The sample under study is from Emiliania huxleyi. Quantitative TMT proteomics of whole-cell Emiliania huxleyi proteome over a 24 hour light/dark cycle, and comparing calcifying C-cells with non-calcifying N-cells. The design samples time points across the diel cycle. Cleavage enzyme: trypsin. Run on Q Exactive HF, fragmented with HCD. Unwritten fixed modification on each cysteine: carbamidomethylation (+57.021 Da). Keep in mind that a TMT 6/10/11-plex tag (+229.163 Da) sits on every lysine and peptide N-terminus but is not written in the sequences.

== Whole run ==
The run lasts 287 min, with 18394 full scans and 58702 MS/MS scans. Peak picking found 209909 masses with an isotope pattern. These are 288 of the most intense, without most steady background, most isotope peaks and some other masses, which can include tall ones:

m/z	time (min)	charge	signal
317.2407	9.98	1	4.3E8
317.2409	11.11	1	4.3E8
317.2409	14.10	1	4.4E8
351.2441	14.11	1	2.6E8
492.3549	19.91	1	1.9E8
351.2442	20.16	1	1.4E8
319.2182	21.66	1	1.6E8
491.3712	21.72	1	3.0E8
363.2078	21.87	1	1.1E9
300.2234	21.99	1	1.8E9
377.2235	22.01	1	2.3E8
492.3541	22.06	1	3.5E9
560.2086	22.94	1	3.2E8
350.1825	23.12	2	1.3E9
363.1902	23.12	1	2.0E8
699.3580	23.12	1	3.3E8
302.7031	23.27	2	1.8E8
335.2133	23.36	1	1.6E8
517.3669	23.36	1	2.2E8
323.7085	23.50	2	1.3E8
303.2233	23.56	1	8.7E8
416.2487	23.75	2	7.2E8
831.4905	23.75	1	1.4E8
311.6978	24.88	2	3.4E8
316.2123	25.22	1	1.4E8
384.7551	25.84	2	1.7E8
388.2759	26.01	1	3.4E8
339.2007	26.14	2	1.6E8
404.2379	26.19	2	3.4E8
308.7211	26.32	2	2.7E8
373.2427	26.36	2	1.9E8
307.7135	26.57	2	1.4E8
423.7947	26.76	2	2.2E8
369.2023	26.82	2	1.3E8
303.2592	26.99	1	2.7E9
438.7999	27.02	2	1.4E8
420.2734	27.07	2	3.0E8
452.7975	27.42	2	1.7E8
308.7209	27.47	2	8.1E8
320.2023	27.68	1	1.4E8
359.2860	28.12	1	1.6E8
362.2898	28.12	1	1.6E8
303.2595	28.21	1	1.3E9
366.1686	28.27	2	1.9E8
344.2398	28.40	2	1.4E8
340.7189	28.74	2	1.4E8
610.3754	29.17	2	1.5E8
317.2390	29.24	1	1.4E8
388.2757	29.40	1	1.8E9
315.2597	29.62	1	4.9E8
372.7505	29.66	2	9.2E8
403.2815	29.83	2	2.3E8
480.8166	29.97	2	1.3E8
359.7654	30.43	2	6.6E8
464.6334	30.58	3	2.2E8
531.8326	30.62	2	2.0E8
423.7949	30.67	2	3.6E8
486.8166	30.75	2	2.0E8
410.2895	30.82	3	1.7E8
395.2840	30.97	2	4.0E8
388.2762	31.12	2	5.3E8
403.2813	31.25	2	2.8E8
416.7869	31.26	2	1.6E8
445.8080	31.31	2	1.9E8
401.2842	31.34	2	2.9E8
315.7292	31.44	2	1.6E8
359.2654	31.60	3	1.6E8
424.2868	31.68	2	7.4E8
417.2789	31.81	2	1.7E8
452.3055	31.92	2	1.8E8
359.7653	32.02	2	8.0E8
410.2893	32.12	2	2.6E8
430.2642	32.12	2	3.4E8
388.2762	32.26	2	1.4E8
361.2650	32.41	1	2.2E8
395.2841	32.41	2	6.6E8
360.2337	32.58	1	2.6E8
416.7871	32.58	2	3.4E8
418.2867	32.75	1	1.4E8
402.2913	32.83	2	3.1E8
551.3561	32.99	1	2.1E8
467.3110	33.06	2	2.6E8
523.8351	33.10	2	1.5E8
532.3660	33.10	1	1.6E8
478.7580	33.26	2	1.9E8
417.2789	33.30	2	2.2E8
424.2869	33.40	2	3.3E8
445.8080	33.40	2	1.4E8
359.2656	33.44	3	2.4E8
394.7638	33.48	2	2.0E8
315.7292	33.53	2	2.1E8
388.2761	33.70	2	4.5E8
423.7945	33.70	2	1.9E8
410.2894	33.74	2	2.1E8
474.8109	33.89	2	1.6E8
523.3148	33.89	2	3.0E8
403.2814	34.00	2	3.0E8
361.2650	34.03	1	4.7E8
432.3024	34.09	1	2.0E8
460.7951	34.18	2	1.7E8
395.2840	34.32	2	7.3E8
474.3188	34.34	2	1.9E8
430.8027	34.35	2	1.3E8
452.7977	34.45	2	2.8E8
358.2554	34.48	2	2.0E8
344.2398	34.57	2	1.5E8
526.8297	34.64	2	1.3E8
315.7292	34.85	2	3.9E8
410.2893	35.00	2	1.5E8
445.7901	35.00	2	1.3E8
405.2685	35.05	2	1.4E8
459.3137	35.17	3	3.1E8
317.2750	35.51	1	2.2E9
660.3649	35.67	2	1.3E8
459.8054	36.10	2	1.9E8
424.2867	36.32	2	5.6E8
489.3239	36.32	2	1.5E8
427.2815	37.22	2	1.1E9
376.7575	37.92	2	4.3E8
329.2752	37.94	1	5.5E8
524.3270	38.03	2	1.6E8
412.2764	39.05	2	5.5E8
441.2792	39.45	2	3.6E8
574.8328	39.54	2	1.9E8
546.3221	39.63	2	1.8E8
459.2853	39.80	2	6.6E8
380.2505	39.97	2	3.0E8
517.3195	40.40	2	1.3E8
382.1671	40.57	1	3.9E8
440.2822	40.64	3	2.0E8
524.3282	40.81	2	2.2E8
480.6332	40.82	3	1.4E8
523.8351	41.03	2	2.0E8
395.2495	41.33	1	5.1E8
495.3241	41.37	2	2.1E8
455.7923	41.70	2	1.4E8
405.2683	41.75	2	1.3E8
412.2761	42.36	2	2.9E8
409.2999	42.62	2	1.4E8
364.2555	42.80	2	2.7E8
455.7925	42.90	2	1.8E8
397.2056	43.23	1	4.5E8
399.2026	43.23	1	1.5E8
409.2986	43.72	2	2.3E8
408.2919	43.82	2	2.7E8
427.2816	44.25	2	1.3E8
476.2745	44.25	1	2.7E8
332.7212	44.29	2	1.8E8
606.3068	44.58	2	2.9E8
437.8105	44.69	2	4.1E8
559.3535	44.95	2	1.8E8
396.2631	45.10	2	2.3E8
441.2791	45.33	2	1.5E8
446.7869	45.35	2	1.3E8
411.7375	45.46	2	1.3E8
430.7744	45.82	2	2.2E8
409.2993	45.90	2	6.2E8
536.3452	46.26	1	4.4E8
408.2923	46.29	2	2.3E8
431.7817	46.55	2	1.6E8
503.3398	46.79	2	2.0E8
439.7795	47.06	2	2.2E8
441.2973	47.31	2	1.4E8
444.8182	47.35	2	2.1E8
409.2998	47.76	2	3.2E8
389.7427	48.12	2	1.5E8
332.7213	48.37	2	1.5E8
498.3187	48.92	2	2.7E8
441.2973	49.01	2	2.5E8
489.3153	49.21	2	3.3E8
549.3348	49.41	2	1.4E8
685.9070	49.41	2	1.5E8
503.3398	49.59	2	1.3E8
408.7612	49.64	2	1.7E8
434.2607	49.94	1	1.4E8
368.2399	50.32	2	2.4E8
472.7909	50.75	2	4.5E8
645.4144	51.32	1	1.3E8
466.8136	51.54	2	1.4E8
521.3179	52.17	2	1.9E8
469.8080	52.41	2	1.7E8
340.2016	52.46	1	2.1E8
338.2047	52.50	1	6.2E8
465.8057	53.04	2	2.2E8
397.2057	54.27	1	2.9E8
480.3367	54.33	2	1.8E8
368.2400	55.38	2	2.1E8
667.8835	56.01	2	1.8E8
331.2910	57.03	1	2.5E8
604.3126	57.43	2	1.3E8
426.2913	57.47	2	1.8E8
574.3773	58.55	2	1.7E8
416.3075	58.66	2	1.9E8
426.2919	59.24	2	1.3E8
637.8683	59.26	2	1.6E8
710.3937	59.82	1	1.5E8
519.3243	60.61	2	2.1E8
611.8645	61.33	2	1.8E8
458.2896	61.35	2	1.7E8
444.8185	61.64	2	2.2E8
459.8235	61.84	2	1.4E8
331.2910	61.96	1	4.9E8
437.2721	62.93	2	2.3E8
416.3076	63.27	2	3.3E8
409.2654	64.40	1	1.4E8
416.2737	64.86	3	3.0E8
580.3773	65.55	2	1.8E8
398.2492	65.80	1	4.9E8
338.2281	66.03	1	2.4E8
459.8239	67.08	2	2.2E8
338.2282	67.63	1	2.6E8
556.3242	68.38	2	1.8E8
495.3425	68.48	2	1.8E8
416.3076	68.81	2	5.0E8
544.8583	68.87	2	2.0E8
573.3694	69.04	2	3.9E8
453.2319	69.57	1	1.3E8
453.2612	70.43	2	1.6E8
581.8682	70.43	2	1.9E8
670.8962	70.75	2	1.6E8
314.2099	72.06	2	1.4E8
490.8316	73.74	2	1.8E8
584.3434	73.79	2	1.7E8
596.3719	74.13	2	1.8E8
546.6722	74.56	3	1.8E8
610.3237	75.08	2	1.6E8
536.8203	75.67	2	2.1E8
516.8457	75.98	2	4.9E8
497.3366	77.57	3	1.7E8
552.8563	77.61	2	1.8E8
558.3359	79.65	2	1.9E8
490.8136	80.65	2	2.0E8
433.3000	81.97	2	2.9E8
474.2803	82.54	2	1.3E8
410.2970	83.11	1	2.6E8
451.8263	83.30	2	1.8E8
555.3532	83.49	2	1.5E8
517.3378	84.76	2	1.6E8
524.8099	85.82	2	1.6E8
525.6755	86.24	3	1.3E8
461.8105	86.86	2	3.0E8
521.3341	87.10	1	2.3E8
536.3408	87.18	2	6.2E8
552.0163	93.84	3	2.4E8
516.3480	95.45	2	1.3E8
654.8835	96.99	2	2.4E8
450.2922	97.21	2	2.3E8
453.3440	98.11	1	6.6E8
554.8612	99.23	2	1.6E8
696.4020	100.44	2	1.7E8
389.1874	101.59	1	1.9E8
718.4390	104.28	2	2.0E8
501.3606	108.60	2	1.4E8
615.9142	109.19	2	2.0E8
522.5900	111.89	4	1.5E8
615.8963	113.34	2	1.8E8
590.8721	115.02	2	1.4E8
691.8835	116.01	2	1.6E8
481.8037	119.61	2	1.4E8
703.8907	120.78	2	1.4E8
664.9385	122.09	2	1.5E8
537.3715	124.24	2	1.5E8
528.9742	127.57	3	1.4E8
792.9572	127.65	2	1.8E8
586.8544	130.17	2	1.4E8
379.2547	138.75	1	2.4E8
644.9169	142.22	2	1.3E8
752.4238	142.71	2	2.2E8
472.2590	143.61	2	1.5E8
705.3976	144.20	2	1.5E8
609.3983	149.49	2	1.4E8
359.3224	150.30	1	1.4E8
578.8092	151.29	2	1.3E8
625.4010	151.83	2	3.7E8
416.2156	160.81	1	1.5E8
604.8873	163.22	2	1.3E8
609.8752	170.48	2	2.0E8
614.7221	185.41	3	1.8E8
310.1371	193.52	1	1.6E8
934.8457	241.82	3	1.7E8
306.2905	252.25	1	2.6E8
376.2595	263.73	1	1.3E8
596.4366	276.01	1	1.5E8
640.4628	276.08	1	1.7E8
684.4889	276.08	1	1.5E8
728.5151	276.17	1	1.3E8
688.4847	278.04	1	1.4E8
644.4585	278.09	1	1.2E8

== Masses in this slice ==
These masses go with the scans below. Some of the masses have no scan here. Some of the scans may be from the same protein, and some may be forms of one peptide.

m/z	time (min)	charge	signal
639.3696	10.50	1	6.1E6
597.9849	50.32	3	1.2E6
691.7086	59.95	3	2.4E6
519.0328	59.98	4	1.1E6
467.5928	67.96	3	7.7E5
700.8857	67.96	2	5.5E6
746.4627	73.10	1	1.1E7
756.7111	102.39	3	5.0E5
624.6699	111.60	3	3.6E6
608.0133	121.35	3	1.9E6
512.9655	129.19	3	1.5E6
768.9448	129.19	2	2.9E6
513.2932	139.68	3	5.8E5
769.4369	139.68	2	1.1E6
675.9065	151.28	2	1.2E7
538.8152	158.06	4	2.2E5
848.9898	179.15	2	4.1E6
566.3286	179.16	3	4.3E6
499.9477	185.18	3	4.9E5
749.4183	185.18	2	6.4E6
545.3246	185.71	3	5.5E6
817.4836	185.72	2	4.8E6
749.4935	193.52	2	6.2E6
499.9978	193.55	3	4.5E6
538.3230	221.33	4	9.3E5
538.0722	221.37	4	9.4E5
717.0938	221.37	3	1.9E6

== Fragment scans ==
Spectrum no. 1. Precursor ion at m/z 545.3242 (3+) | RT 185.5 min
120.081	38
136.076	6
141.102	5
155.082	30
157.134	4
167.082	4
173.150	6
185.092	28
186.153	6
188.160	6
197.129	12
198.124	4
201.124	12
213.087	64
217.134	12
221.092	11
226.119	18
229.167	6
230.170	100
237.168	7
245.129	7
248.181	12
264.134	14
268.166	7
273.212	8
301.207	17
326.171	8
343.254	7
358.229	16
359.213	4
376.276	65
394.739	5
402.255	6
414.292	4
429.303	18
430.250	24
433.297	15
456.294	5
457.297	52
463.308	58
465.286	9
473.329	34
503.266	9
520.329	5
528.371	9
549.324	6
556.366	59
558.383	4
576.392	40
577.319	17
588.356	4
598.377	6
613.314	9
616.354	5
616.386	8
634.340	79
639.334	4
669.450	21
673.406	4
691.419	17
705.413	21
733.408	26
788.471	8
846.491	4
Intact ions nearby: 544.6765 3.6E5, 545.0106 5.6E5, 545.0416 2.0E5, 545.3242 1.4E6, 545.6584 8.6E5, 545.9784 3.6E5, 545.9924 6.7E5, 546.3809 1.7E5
ID: AEFGVLPDLSK
Certainty: 99%
Close rivals: none in contention
Peak labels:
ion	m/z
y1 +K	376.276
y2 +S	463.308
y3 +L	576.392
y4 +D	691.419
y5 +P	788.471
y5²⁺	394.739
b1 +A	301.207
b2 +E	430.250
b3 +F	577.319
b4 +G	634.340
b5 +V	733.408
b6 +L	846.491
y3-H2O	558.383
y4-H2O	673.406
a1	273.212
a2	402.255
a3	549.324
a5	705.413
int. LPD	326.171
F immonium	120.081
tag ion	230.170

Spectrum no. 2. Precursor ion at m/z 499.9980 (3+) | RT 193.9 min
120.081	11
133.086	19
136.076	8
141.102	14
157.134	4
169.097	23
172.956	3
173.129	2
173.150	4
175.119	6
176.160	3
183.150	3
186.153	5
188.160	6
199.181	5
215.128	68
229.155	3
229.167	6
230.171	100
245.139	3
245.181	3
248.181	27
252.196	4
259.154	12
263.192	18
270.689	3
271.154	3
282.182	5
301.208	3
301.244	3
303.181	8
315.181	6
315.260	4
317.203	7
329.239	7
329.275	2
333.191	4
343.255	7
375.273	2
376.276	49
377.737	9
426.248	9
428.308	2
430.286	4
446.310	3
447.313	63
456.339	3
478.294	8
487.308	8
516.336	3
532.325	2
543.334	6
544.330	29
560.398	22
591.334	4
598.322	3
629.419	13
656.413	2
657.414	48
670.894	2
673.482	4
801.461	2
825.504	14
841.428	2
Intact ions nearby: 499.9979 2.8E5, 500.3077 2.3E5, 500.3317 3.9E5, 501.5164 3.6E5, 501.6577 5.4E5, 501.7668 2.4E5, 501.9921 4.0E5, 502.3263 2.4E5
ID: SIGGLPALLAK
Certainty: 99%
Close rivals: none in contention
Peak labels:
ion	m/z
y1 +K	376.276
y2 +A	447.313
y3 +L	560.398
y4 +L	673.482
b1 +S	317.203
b2 +I	430.286
b3 +G	487.308
b4 +G	544.330
b5 +L	657.414
b7 +PA	825.504
a4	516.336
a5	629.419
int. LPA	282.182
tag ion	230.171

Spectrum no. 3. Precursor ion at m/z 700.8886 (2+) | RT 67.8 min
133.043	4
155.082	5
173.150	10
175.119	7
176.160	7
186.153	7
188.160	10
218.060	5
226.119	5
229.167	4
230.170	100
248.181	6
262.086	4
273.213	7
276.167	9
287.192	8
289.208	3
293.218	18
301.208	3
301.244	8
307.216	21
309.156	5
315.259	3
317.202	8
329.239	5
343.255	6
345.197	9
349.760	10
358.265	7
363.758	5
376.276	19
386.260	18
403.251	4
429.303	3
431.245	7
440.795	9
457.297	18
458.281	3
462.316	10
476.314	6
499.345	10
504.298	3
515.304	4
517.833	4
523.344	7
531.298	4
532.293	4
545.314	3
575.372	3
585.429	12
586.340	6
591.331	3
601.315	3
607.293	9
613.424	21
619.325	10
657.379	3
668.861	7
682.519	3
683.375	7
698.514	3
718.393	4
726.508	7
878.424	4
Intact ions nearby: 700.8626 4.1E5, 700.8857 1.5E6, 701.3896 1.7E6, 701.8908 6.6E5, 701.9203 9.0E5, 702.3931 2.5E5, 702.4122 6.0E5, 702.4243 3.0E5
ID: SNTSVCFK
Certainty: 99%
Close rivals: none in contention
Peak labels:
ion	m/z
y1 +K	376.276
y2 +F	523.344
y3 +C	683.375
b1 +S	317.202
b2 +N	431.245
b3 +T	532.293
b4 +S	619.325
b5 +V	718.393
b6 +C	878.424
y1-H2O	358.265
b4-H2O	601.315
a1	289.208
a2	403.251
a3	504.298
a4	591.331
C(cam) immonium	133.043
tag ion	230.170

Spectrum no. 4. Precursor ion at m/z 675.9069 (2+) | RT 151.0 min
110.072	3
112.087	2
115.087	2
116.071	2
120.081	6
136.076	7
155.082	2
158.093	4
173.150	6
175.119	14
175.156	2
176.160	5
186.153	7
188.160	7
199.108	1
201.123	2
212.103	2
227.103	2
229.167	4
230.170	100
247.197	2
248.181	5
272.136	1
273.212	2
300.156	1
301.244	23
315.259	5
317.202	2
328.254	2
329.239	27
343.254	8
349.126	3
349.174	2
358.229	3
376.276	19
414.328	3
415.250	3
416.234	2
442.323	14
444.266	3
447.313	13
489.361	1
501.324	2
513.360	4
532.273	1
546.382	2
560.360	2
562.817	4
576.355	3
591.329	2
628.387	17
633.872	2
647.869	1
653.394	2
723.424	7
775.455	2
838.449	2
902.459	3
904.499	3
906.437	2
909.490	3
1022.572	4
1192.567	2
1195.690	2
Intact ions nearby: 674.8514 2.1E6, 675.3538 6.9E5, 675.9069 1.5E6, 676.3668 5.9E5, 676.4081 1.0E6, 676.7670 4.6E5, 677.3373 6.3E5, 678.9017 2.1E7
ID: VLADFEAK
Certainty: 99%
Close rivals: none in contention
Peak labels:
ion	m/z
y1 +K	376.276
y2 +A	447.313
y3 +E	576.355
y4 +F	723.424
y5 +D	838.449
y6 +A	909.490
y7 +L	1022.572
b1 +V	329.239
b2 +L	442.323
b3 +A	513.360
b4 +D	628.387
b5 +F	775.455
b6 +E	904.499
a1	301.244
a2	414.328
int. LAD	300.156
F immonium	120.081
tag ion	230.170

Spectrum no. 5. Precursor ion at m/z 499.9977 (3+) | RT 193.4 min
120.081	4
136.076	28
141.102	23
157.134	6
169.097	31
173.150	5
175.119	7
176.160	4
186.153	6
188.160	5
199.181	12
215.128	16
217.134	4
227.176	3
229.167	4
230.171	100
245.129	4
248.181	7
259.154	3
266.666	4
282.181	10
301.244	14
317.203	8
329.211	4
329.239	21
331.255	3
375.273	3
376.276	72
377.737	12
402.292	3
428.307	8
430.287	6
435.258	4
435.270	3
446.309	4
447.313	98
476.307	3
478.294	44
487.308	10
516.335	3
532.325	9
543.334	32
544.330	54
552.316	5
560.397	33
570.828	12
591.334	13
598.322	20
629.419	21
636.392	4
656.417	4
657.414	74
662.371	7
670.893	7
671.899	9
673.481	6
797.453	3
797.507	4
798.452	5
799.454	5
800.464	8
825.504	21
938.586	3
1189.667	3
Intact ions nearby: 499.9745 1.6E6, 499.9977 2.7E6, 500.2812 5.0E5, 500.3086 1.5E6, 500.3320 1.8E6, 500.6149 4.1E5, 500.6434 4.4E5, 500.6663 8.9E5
The same precursor as scan 2. Shared peaks include that scan's b3, b4, b5, b7, y1, y2, y3 and y4.
ID: SIGGLPALLAK
Certainty: 99%
Close rivals: none in contention
Peak labels:
ion	m/z
y1 +K	376.276
y2 +A	447.313
y3 +L	560.397
y4 +L	673.481
b1 +S	317.203
b2 +I	430.287
b3 +G	487.308
b4 +G	544.330
b5 +L	657.414
b7 +PA	825.504
b8 +L	938.586
a2	402.292
a4	516.335
a5	629.419
a7	797.507
int. PA-CO	141.102
int. PA	169.097
int. LL-CO	199.181
int. LL	227.176
int. LPA	282.181
tag ion	230.171

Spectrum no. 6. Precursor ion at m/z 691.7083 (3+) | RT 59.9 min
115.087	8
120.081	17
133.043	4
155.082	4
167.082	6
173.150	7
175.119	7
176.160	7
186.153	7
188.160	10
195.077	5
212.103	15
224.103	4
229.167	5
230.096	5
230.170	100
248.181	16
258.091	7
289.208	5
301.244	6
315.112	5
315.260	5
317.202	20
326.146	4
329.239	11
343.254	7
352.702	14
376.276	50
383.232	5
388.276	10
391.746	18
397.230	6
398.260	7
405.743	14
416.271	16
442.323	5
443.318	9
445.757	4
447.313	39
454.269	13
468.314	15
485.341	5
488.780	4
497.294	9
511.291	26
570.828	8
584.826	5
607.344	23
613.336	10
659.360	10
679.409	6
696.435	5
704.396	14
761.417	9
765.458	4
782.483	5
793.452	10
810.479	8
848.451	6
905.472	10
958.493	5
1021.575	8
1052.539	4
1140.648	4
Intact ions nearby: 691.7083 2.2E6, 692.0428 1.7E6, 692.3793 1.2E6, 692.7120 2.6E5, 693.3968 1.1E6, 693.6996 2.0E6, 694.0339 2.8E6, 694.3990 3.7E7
ID: VRPNNPNFGSGPCAK
Certainty: 99%
Close rivals: none in contention
Peak labels:
ion	m/z
y1 +K	376.276
y2 +A	447.313
y3 +C	607.344
y4 +P	704.396
y4²⁺	352.702
y5 +G	761.417
y6 +S	848.451
y7 +G	905.472
y8 +F	1052.539
b1 +V	329.239
b2 +R	485.341
b4 +PN	696.435
b5 +N	810.479
b5²⁺	405.743
b6²⁺ +P	454.269
b7 +N	1021.575
b7²⁺	511.291
b8²⁺ +F	584.826
b9²⁺ +G	613.336
b2-NH3	468.314
b4-NH3	679.409
b5-NH3	793.452
b5-NH3²⁺	397.230
b6-NH3²⁺	445.757
a1	301.244
a5	782.483
int. GP	155.082
int. PN	212.103
int. PC-CO	230.096
int. PC	258.091
int. GPC	315.112
int. PNN	326.146
F immonium	120.081
C(cam) immonium	133.043
tag ion	230.170

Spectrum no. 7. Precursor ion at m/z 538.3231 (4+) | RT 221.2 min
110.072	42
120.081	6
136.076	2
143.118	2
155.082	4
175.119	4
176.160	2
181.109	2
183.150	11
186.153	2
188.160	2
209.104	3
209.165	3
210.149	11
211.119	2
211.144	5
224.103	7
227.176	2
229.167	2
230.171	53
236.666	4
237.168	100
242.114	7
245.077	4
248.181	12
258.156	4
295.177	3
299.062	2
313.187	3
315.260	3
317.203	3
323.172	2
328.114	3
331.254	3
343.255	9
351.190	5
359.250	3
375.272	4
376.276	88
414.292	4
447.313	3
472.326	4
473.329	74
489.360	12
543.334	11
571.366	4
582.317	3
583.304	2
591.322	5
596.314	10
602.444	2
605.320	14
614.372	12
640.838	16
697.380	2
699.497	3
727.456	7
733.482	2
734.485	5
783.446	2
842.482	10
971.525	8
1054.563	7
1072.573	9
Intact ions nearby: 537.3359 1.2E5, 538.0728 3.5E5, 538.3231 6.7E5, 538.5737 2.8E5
ID: LAEAIDETHALLGLPK via the M+1 peak
Certainty: 99%
Close rivals: none in contention
Peak labels:
ion	m/z
y1 +K	376.276
y2 +P	473.329
y2²⁺	237.168
b1 +L	343.255
b2 +A	414.292
b3 +E	543.334
b4 +A	614.372
b5 +I	727.456
b6 +D	842.482
b7 +E	971.525
b8 +T	1072.573
b9²⁺ +H	605.320
b10²⁺ +A	640.838
b11²⁺ +L	697.380
y1-NH3	359.250
b8-H2O	1054.563
b9-H2O²⁺	596.314
a1	315.260
int. HA-CO	181.109
int. LP-CO	183.150
int. HA	209.104
int. LP	211.144
int. LL	227.176
int. DE	245.077
H immonium	110.072
tag ion	230.171

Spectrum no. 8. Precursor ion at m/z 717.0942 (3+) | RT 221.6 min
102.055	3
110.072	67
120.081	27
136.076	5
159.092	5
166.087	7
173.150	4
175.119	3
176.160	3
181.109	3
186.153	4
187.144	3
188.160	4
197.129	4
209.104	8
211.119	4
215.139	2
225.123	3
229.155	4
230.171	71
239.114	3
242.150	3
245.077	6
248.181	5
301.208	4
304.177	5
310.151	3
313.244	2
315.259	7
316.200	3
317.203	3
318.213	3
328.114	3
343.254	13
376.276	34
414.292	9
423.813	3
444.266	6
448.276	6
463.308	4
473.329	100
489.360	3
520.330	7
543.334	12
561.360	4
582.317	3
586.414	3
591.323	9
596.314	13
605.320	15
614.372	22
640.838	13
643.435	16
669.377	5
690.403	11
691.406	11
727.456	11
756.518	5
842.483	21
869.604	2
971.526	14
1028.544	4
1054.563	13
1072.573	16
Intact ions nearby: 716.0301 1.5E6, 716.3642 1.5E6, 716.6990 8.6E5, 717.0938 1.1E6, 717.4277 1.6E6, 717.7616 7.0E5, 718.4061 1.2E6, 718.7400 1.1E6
ID: LAEAIDETHALLGLPK
Certainty: 99%
Close rivals: none in contention
Peak labels:
ion	m/z
y1 +K	376.276
y2 +P	473.329
y3 +L	586.414
y4 +G	643.435
y5 +L	756.518
y6 +L	869.604
b1 +L	343.254
b2 +A	414.292
b3 +E	543.334
b4 +A	614.372
b5 +I	727.456
b6 +D	842.483
b7 +E	971.526
b8 +T	1072.573
b9²⁺ +H	605.320
b10²⁺ +A	640.838
b8-H2O	1054.563
b9-H2O²⁺	596.314
a1	315.259
int. HA-CO	181.109
int. HA	209.104
int. TH-CO	211.119
int. TH	239.114
int. DE	245.077
int. THA	310.151
E immonium	102.055
H immonium	110.072
tag ion	230.171

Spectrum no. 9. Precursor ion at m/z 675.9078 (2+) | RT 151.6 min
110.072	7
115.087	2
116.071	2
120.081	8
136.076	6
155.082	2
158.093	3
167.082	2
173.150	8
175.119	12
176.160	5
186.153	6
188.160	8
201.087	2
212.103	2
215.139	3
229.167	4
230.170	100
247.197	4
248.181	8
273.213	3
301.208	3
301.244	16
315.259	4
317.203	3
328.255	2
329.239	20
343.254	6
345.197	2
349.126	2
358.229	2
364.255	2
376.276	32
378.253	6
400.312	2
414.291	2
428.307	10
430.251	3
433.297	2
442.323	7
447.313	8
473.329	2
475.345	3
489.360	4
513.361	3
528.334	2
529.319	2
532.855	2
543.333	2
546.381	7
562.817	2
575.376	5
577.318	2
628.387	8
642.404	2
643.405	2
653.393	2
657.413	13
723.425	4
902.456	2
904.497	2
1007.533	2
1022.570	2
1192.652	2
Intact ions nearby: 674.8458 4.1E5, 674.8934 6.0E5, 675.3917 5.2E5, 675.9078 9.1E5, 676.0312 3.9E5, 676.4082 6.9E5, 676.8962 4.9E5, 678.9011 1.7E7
Same precursor as scan 4. The peaks in common include that scan's b2, b3, b4, b6, y1, y2, y4 and y7.
ID: VLADFEAK
Certainty: 99%
Close rivals: none in contention
Peak labels:
ion	m/z
y1 +K	376.276
y2 +A	447.313
y4 +FE	723.425
y7 +LAD	1022.570
b1 +V	329.239
b2 +L	442.323
b3 +A	513.361
b4 +D	628.387
b6 +FE	904.497
a1	301.244
F immonium	120.081
tag ion	230.170

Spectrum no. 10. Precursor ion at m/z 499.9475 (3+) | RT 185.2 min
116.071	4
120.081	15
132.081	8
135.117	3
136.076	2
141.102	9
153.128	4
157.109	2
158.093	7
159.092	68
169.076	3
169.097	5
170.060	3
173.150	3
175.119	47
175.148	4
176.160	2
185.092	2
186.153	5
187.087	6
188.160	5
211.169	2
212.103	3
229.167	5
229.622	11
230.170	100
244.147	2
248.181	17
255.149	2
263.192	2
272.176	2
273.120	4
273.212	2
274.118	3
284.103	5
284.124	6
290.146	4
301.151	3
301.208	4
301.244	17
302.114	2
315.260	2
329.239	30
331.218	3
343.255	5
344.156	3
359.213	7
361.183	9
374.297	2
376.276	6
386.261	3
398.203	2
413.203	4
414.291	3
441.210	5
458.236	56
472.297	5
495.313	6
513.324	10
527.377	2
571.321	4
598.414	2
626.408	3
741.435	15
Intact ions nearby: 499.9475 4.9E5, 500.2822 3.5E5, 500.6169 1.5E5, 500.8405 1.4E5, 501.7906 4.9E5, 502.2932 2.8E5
ID: VPSLDWIPADR
Certainty: 99%
Close rivals: none in contention
Peak labels:
ion	m/z
y1 +R	175.119
y2 +D	290.146
y3 +A	361.183
y4 +P	458.236
y4²⁺	229.622
y5 +I	571.321
b1 +V	329.239
b3 +PS	513.324
b4 +L	626.408
b5 +D	741.435
y1-H2O	157.109
y1-NH3	158.093
y2-NH3	273.120
y3-NH3	344.156
y4-NH3	441.210
b3-H2O	495.313
a1	301.244
a4	598.414
int. PA-CO	141.102
int. PA	169.097
int. PS	185.092
int. DW-CO	274.118
int. PAD	284.124
int. DW	302.114
int. PSLD	413.203
W immonium	159.092
tag ion	230.170

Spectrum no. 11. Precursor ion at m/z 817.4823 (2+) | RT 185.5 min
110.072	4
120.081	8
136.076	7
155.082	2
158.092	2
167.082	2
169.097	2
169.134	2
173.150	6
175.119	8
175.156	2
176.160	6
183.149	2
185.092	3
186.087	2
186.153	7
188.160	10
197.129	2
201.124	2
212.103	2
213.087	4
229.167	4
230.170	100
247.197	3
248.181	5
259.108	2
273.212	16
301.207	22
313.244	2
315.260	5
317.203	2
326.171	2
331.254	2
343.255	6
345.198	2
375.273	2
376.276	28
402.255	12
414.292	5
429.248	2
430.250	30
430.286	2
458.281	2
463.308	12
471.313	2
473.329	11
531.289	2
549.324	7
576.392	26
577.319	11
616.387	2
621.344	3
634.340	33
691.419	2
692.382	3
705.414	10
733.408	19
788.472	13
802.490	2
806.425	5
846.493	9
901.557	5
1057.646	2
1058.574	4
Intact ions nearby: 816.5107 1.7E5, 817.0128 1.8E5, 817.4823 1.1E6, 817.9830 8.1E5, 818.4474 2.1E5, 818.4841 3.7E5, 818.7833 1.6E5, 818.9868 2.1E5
Same neutral mass as scan 1, in a different charge state and at about the same time. The peaks in common include scan 1's b4, b5, b6, y1, y2, y3, y4 and y5.
ID: AEFGVLPDLSK
Certainty: 99%
Close rivals: none in contention
Peak labels:
ion	m/z
y1 +K	376.276
y2 +S	463.308
y3 +L	576.392
y4 +D	691.419
y5 +P	788.472
y6 +L	901.557
y8 +GV	1057.646
b1 +A	301.207
b2 +E	430.250
b3 +F	577.319
b4 +G	634.340
b5 +V	733.408
b6 +L	846.493
b8 +PD	1058.574
a1	273.212
a2	402.255
a3	549.324
a5	705.414
int. PD-CO	185.092
int. LS	201.124
int. PD	213.087
int. LPD	326.171
F immonium	120.081
tag ion	230.170

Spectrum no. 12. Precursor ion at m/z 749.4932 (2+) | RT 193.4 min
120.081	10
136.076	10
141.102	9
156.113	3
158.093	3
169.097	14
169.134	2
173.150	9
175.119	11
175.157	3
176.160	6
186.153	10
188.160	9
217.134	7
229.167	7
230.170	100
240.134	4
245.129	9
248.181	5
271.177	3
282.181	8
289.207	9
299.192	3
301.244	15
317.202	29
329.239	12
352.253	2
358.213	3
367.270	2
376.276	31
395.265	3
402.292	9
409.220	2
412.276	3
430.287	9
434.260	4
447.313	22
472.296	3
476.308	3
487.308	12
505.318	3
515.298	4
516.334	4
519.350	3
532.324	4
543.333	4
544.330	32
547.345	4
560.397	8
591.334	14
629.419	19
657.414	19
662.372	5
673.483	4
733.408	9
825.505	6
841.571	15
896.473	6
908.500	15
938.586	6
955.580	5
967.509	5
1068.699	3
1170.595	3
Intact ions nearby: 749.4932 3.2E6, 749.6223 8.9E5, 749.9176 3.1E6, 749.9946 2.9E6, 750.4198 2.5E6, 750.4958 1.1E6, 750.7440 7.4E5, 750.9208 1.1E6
The same neutral mass as scan 2, at another charge. Shared peaks include scan 2's b3, b4, b5, b7, y1, y2, y3 and y4.
ID: SIGGLPALLAK
Certainty: 99%
Close rivals: none in contention
Peak labels:
ion	m/z
y1 +K	376.276
y2 +A	447.313
y3 +L	560.397
y4 +L	673.483
y6 +PA	841.571
y9 +GGL	1068.699
b1 +S	317.202
b2 +I	430.287
b3 +G	487.308
b4 +G	544.330
b5 +L	657.414
b7 +PA	825.505
b8 +L	938.586
b2-H2O	412.276
a1	289.207
a2	402.292
a4	516.334
a5	629.419
int. LPA	282.181
int. LPAL	395.265
tag ion	230.170

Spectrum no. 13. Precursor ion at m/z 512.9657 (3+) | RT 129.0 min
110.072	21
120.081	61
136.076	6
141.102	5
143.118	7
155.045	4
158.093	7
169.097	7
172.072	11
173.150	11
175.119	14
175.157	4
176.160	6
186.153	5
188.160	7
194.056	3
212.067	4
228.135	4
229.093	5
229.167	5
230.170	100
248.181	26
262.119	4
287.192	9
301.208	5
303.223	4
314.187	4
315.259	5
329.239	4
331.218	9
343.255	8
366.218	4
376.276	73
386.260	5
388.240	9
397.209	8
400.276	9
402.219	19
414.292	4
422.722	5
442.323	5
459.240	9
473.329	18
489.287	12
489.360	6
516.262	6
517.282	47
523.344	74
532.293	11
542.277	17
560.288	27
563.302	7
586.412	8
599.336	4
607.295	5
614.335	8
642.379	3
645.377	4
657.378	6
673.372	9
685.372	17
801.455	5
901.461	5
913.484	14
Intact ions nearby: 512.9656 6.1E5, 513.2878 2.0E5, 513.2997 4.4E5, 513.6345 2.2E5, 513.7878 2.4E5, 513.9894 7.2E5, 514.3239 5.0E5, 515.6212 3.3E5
ID: GDGTLNGGIFK
Certainty: 99%
Close rivals: none in contention
Peak labels:
ion	m/z
y1 +K	376.276
y2 +F	523.344
b1 +G	287.192
b2 +D	402.219
b3 +G	459.240
b4 +T	560.288
b5 +L	673.372
b8 +NGG	901.461
b4-H2O	542.277
a4	532.293
a5	645.377
int. GGI	228.135
int. NGG	229.093
F immonium	120.081
tag ion	230.170

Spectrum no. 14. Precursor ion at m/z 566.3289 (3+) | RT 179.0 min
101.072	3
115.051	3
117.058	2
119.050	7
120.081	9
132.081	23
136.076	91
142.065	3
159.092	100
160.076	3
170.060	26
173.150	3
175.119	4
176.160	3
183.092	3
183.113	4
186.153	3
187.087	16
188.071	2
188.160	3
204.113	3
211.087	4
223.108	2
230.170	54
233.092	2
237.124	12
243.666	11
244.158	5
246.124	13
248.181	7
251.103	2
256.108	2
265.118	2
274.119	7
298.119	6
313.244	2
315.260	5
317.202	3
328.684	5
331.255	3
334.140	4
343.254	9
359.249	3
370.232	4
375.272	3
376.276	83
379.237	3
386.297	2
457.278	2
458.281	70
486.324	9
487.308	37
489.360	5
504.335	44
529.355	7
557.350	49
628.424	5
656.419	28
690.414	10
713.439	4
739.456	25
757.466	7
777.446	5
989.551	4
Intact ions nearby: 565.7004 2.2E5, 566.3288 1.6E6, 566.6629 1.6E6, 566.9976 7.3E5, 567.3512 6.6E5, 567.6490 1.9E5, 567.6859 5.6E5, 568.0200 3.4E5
ID: LDVVTYSWQK
Certainty: 99%
Close rivals: none in contention
Peak labels:
ion	m/z
y1 +K	376.276
y2 +Q	504.335
y3 +W	690.414
y4 +S	777.446
b1 +L	343.254
b2 +D	458.281
b3 +V	557.350
b4 +V	656.419
b5 +T	757.466
y1-NH3	359.249
y2-H2O	486.324
y2-NH3	487.308
y2-NH3²⁺	244.158
b5-H2O	739.456
b7-H2O	989.551
a1	315.260
a3	529.355
a4	628.424
int. YS-CO	223.108
int. YS-H2O	233.092
int. TY-CO	237.124
int. SW-CO	246.124
int. YS	251.103
int. SW-H2O	256.108
int. TY	265.118
int. SW	274.119
Q immonium	101.072
Y immonium	136.076
W immonium	159.092
tag ion	230.170

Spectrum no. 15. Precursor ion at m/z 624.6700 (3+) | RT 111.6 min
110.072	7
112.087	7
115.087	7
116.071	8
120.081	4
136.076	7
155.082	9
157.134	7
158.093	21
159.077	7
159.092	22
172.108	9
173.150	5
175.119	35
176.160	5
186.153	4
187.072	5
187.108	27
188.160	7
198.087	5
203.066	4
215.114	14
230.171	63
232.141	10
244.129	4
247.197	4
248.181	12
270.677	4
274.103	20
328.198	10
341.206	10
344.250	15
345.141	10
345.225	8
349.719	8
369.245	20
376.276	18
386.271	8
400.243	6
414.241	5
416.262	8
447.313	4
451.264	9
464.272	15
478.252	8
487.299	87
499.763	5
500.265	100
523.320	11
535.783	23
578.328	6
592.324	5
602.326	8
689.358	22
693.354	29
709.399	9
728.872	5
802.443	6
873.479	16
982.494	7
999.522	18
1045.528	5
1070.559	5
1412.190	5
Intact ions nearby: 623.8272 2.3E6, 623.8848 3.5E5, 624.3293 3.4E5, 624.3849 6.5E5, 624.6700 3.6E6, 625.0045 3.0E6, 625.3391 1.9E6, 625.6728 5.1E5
ID: RPGWTGDAISDAALGR
Certainty: 99%
Close rivals: none in contention
Peak labels:
ion	m/z
y1 +R	175.119
y2 +G	232.141
y3 +L	345.225
y4 +A	416.262
y5 +A	487.299
y6 +D	602.326
y7 +S	689.358
y8 +I	802.443
y9 +A	873.479
y11 +GD	1045.528
b1 +R	386.271
b3²⁺ +PG	270.677
b5²⁺ +WT	414.241
b7 +GD	999.522
b7²⁺	500.265
b8 +A	1070.559
b8²⁺	535.783
b9²⁺ +I	592.324
b11²⁺ +SD	693.354
b12²⁺ +A	728.872
y1-NH3	158.093
y2-NH3	215.114
y3-NH3	328.198
b3-NH3	523.320
b4-NH3	709.399
b7-NH3	982.494
int. PG	155.082
int. TG	159.077
int. DA	187.072
int. SD	203.066
int. TGD	274.103
int. TGDA	345.141
R-NH3 immonium	112.087
W immonium	159.092
tag ion	230.171

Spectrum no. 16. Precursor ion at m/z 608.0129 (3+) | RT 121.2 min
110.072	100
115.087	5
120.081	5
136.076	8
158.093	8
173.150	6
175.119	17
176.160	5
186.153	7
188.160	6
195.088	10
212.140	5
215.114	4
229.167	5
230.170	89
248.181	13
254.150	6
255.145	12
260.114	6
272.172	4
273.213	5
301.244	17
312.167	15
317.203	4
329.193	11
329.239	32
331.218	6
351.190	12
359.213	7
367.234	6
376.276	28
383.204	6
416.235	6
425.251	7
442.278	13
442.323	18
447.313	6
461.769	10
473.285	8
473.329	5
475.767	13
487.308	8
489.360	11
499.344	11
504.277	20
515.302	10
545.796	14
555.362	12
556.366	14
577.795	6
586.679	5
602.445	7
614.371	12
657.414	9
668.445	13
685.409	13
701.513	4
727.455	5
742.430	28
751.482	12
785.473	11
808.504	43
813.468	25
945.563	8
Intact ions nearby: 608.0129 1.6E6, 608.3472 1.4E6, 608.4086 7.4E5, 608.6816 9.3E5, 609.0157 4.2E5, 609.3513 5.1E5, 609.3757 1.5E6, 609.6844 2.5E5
ID: VLGGEGAHGM[+15.9949]LILGPR
Certainty: 99%
Close rivals: none in contention
Peak labels:
ion	m/z
y1 +R	175.119
y2 +P	272.172
y3 +G	329.193
y4 +L	442.278
y5 +I	555.362
y6 +L	668.445
b1 +V	329.239
b2 +L	442.323
b3 +G	499.344
b4 +G	556.366
b5 +E	685.409
b6 +G	742.430
b7 +A	813.468
b8²⁺ +H	475.767
b9²⁺ +G	504.277
b10²⁺ +M[+15.9949]	577.795
y1-NH3	158.093
y2-NH3	255.145
y3-NH3	312.167
y4-NH3	425.251
y7-CH4SO	751.482
y8-CH4SO	808.504
y9-CH4SO	945.563
a1	301.244
a5	657.414
a7	785.473
precursor-CH4SO³⁺	586.679
int. HG	195.088
H immonium	110.072
tag ion	230.170

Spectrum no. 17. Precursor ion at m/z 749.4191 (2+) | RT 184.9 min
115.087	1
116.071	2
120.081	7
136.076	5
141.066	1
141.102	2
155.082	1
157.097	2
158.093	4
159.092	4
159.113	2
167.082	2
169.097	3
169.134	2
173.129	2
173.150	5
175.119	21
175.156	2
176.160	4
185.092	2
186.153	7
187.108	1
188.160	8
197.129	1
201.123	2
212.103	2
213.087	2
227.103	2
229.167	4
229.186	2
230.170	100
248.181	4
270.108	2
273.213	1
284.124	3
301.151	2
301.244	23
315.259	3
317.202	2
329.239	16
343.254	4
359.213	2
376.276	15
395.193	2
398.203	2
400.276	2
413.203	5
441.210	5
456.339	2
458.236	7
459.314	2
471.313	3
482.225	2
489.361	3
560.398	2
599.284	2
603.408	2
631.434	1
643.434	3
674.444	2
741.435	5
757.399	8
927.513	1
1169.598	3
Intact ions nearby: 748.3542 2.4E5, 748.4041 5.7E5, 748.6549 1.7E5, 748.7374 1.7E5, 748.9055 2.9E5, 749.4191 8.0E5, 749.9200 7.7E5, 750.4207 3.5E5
Same neutral mass as scan 10, in a different charge state and at about the same time. Shared peaks include scan 10's b1, b5, y1 and y4.
ID: VPSLDWIPADR
Certainty: 98%
Close rivals: none in contention
Peak labels:
ion	m/z
y1 +R	175.119
y4 +PAD	458.236
y6 +WI	757.399
y10	1169.598
b1 +V	329.239
b5	741.435
b6 +W	927.513
y1-NH3	158.093
y4-NH3	441.210
a1	301.244
int. PAD	284.124
int. PSLD	413.203
int. PSLDW	599.284
W immonium	159.092
tag ion	230.170

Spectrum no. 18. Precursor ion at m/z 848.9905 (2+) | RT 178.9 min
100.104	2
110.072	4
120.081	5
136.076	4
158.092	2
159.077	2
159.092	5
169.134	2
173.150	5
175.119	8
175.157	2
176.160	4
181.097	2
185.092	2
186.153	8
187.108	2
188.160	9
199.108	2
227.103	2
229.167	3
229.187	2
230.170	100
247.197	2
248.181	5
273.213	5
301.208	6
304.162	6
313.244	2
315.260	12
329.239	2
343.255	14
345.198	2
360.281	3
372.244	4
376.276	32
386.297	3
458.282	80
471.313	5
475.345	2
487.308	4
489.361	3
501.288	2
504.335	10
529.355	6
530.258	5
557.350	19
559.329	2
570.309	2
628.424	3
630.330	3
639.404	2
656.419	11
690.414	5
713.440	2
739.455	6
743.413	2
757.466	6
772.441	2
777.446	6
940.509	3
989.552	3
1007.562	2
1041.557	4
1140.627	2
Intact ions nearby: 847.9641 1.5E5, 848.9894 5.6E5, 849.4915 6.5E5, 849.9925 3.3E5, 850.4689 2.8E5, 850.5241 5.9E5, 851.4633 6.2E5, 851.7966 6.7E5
Same neutral mass as scan 14, in a different charge state and at about the same time. Recurring here: scan 14's b2, b3, b4, b5, y1, y2, y3 and y4.
ID: LDVVTYSWQK
Certainty: 99%
Close rivals: none in contention
Peak labels:
ion	m/z
y1 +K	376.276
y2 +Q	504.335
y3 +W	690.414
y4 +S	777.446
y5 +Y	940.509
y6 +T	1041.557
y7 +V	1140.627
b1 +L	343.255
b2 +D	458.282
b3 +V	557.350
b4 +V	656.419
b5 +T	757.466
b7 +YS	1007.562
y2-NH3	487.308
b5-H2O	739.455
b7-H2O	989.552
a1	315.260
a3	529.355
a4	628.424
Y immonium	136.076
W immonium	159.092
tag ion	230.170

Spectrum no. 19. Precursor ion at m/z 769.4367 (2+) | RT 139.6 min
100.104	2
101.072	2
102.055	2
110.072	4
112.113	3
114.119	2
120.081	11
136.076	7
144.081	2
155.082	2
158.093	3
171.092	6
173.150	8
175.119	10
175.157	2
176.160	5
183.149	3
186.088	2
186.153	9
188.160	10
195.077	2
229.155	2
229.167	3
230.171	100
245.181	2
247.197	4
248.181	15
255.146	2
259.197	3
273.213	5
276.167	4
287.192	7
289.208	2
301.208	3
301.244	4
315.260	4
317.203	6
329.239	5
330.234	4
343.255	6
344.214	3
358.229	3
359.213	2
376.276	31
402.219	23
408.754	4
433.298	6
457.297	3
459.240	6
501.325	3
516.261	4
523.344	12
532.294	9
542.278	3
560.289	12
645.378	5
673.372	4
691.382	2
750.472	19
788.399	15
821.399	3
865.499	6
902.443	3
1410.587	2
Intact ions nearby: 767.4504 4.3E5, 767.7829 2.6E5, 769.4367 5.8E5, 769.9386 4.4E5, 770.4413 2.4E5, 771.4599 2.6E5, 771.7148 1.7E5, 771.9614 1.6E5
Compared with scan 13, this peptide measures about 0.98 Da heavier. Recurring here: that scan's b1, b2, b3, b4, b5, y1 and y2. Shifted by that mass: that scan's b8 to 902.443.
ID: GDGTLN[+0.9840]GGIFK
Certainty: 99%
Close rivals: none in contention
Peak labels:
ion	m/z
y1 +K	376.276
y2 +F	523.344
y5 +GGI	750.472
y6 +N[+0.9840]	865.499
b1 +G	287.192
b2 +D	402.219
b3 +G	459.240
b4 +T	560.289
b5 +L	673.372
b6 +N[+0.9840]	788.399
b8 +GG	902.443
b4-H2O	542.278
a1	259.197
a4	532.294
a5	645.378
F immonium	120.081
tag ion	230.171

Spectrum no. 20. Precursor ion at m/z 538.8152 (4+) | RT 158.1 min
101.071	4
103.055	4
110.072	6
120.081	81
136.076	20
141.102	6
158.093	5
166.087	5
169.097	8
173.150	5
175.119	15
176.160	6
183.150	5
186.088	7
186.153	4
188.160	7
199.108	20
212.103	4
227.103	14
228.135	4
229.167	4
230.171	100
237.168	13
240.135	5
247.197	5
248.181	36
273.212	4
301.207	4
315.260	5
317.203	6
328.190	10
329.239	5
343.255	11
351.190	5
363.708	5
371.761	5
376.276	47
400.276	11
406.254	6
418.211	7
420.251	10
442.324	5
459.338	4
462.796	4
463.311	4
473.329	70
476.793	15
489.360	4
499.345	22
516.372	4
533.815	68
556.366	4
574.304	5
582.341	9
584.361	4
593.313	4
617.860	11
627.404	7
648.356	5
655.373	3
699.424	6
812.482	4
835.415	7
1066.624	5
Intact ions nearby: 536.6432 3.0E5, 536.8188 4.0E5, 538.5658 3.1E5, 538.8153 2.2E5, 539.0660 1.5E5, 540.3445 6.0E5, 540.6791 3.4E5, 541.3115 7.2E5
ID: RPGDALLNPAAFPEPK via the M+1 peak
Certainty: 99%
Close rivals: none in contention
Peak labels:
ion	m/z
y1 +K	376.276
y2 +P	473.329
y2²⁺	237.168
y4 +PE	699.424
b4	655.373
b4²⁺	328.190
b5²⁺ +A	363.708
b6²⁺ +L	420.251
b7²⁺ +L	476.793
b8 +N	1066.624
b8²⁺	533.815
b9²⁺ +P	582.341
b10²⁺ +A	617.860
y3-H2O	584.361
int. PA-CO	141.102
int. PA	169.097
int. PE-CO	199.108
int. NP	212.103
int. PE	227.103
int. LN	228.135
int. PAA	240.135
F immonium	120.081
tag ion	230.171

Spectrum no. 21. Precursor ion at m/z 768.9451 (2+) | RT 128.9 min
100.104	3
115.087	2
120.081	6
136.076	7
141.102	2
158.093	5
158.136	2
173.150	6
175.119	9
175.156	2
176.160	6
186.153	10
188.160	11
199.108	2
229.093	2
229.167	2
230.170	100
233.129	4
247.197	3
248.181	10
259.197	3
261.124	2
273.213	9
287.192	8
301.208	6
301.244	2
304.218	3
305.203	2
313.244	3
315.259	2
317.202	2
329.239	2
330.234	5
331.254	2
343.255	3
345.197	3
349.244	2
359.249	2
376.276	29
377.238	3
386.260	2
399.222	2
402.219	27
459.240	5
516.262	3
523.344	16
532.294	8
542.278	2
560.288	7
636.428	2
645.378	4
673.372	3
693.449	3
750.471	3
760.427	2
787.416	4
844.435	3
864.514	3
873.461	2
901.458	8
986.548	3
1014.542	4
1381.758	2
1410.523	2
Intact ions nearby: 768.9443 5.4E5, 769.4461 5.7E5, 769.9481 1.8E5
The same neutral mass as scan 13, in a different charge state and at about the same time. Shared peaks include that scan's b1, b2, b3, b4, b5, b8, y1 and y2.
ID: GDGTLNGGIFK
Certainty: 99%
Close rivals: none in contention
Peak labels:
ion	m/z
y1 +K	376.276
y2 +F	523.344
y3 +I	636.428
y4 +G	693.449
y5 +G	750.471
y6 +N	864.514
b1 +G	287.192
b2 +D	402.219
b3 +G	459.240
b4 +T	560.288
b5 +L	673.372
b6 +N	787.416
b7 +G	844.435
b8 +G	901.458
b9 +I	1014.542
y1-NH3	359.249
b4-H2O	542.278
a1	259.197
a4	532.294
a5	645.378
a8	873.461
a9	986.548
precursor-NH3²⁺	760.427
int. NGG	229.093
F immonium	120.081
tag ion	230.170

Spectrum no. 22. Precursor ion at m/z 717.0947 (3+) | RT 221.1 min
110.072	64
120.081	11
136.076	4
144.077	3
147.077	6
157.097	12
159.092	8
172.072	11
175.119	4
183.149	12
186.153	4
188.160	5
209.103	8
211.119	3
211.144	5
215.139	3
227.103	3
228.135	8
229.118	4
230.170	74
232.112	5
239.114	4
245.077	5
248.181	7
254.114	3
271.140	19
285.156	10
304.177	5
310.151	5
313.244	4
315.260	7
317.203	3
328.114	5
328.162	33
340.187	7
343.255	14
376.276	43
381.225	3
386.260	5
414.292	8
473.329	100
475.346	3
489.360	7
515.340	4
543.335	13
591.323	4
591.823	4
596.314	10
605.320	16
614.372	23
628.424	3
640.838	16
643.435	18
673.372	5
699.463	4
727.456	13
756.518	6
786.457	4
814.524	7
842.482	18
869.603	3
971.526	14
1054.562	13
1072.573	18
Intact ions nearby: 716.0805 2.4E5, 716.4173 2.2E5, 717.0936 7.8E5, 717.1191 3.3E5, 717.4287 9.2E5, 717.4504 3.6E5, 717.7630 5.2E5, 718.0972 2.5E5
The same precursor as scan 8. Recurring here: that scan's b8, b9²⁺, b10²⁺, y1, y2, y4, y5 and y6.
ID: LAEAIDETHALLGLPK
Certainty: 99%
Close rivals: none in contention
Peak labels:
ion	m/z
y1 +K	376.276
y2 +P	473.329
y4 +GL	643.435
y5 +L	756.518
y6 +L	869.603
b1 +L	343.255
b2 +A	414.292
b3 +E	543.335
b4 +A	614.372
b5 +I	727.456
b6 +D	842.482
b7 +E	971.526
b8 +T	1072.573
b9²⁺ +H	605.320
b10²⁺ +A	640.838
b8-H2O	1054.562
b9-H2O²⁺	596.314
a1	315.260
a3	515.340
a5	699.463
int. LP-CO	183.149
int. HA	209.103
int. TH-CO	211.119
int. LP	211.144
int. ID	229.118
int. TH	239.114
int. DE	245.077
int. THA	310.151
H immonium	110.072
tag ion	230.170

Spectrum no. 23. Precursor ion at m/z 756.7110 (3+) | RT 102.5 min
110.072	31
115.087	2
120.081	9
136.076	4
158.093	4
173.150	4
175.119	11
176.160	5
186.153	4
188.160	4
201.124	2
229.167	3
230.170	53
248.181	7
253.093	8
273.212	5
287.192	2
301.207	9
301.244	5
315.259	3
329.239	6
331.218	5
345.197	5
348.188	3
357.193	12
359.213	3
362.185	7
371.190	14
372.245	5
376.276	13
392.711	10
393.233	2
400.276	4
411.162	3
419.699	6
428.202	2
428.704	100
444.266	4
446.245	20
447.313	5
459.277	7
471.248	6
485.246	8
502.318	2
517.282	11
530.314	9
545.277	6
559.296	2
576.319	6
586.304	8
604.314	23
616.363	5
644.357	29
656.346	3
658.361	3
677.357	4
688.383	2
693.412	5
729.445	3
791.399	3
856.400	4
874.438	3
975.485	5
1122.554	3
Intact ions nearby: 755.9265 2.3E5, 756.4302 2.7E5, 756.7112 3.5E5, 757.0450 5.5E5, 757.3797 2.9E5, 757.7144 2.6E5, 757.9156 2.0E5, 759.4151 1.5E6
ID: TDASHDILFTM[+15.9949]NGTTSGVR
Certainty: 99%
Close rivals: none in contention
Peak labels:
ion	m/z
y1 +R	175.119
y7	677.357
y8 +N	791.399
b1 +T	331.218
b2 +D	446.245
b3 +A	517.282
b4 +S	604.314
b5²⁺ +H	371.190
b6 +D	856.400
b6²⁺	428.704
b7²⁺ +I	485.246
y1-NH3	158.093
y9-CH4SO	874.438
y10-CH4SO	975.485
y11-CH4SO	1122.554
b4-H2O	586.304
b5-H2O²⁺	362.185
b6-H2O²⁺	419.699
a4	576.319
int. HD	253.093
int. DASH	411.162
H immonium	110.072
F immonium	120.081
tag ion	230.170

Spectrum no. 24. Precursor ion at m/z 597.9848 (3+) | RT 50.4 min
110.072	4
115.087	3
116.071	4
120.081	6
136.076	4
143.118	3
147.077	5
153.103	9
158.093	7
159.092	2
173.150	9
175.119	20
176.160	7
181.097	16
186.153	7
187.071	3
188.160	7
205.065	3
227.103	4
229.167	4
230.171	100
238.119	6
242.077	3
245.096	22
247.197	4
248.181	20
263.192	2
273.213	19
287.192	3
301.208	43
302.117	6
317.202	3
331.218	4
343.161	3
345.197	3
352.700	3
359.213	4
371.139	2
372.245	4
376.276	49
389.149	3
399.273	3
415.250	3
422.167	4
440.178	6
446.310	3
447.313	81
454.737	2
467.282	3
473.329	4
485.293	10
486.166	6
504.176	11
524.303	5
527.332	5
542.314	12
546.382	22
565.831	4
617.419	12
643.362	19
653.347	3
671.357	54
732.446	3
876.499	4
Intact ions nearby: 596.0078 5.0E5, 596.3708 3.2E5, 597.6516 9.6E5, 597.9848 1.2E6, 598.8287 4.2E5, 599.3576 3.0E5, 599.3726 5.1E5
ID: APSGEPM[+15.9949]GSDAVAK via the M+1 peak
Certainty: 98%
Close rivals: none in contention
Peak labels:
ion	m/z
y1 +K	376.276
y2 +A	447.313
y3 +V	546.382
y4 +A	617.419
y5 +D	732.446
y7 +GS	876.499
b1 +A	301.208
b3 +PS	485.293
b4 +G	542.314
b5 +E	671.357
b3-H2O	467.282
b4-H2O	524.303
b5-H2O	653.347
a1	273.213
a5	643.362
int. GE	187.071
int. M[+15.9949]G	205.065
int. EP	227.103
int. PM[+15.9949]	245.096
int. PM[+15.9949]G	302.117
int. PM[+15.9949]GS	389.149
int. PM[+15.9949]GSD	504.176
tag ion	230.171

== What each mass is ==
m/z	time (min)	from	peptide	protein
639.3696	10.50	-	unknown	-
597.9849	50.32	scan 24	APSGEPM[+15.9949]GSDAVAK via the M+1 peak	phosphoserine transaminase (A0A7S3W4U6)
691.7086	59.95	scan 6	VRPNNPNFGSGPCAK	phosphoserine transaminase (A0A7S3W4U6)
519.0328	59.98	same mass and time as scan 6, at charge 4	VRPNNPNFGSGPCAK	phosphoserine transaminase (A0A7S3W4U6)
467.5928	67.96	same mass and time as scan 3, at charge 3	SNTSVCFK	phosphoserine transaminase (A0A7S3W4U6)
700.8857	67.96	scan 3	SNTSVCFK	phosphoserine transaminase (A0A7S3W4U6)
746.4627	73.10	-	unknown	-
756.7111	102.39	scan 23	TDASHDILFTM[+15.9949]NGTTSGVR	phosphoserine transaminase (A0A7S3W4U6)
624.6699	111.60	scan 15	RPGWTGDAISDAALGR	phosphoserine transaminase (A0A7S3W4U6)
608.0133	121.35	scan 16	VLGGEGAHGM[+15.9949]LILGPR	phosphoserine transaminase (A0A7S3W4U6)
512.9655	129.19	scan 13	GDGTLNGGIFK	phosphoserine transaminase (A0A7S3W4U6)
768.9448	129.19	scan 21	GDGTLNGGIFK	phosphoserine transaminase (A0A7S3W4U6)
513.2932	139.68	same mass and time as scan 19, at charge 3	GDGTLN[+0.9840]GGIFK	phosphoserine transaminase (A0A7S3W4U6)
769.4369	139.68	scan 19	GDGTLN[+0.9840]GGIFK	phosphoserine transaminase (A0A7S3W4U6)
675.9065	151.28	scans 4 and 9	VLADFEAK	phosphoserine transaminase (A0A7S3W4U6)
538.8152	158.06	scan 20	RPGDALLNPAAFPEPK via the M+1 peak	phosphoserine transaminase (A0A7S3W4U6)
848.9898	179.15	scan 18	LDVVTYSWQK	phosphoserine transaminase (A0A7S3W4U6)
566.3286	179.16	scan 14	LDVVTYSWQK	phosphoserine transaminase (A0A7S3W4U6)
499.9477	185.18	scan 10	VPSLDWIPADR	phosphoserine transaminase (A0A7S3W4U6)
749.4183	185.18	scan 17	VPSLDWIPADR	phosphoserine transaminase (A0A7S3W4U6)
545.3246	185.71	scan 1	AEFGVLPDLSK	phosphoserine transaminase (A0A7S3W4U6)
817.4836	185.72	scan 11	AEFGVLPDLSK	phosphoserine transaminase (A0A7S3W4U6)
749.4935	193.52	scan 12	SIGGLPALLAK	phosphoserine transaminase (A0A7S3W4U6)
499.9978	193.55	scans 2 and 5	SIGGLPALLAK	phosphoserine transaminase (A0A7S3W4U6)
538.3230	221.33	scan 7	LAEAIDETHALLGLPK via the M+1 peak	phosphoserine transaminase (A0A7S3W4U6)
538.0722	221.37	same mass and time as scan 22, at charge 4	LAEAIDETHALLGLPK	phosphoserine transaminase (A0A7S3W4U6)
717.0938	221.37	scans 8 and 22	LAEAIDETHALLGLPK	phosphoserine transaminase (A0A7S3W4U6)

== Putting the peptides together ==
- Scans 1, 2, 3, 4, 5, 6, 7, 8, 9, 10, 11, 12, 13, 14, 15, 16, 17, 18, 19, 20, 21, 22, 23 and 24: 14 peptides of phosphoserine transaminase (EHUX00137_LOCUS9078, A0A7S3W4U6). These scans cover residues 19-65, 76-91, 149-189, 212-237, 260-270, 294-304, 311-318, 333-340 and 343-356 of its 410 residues.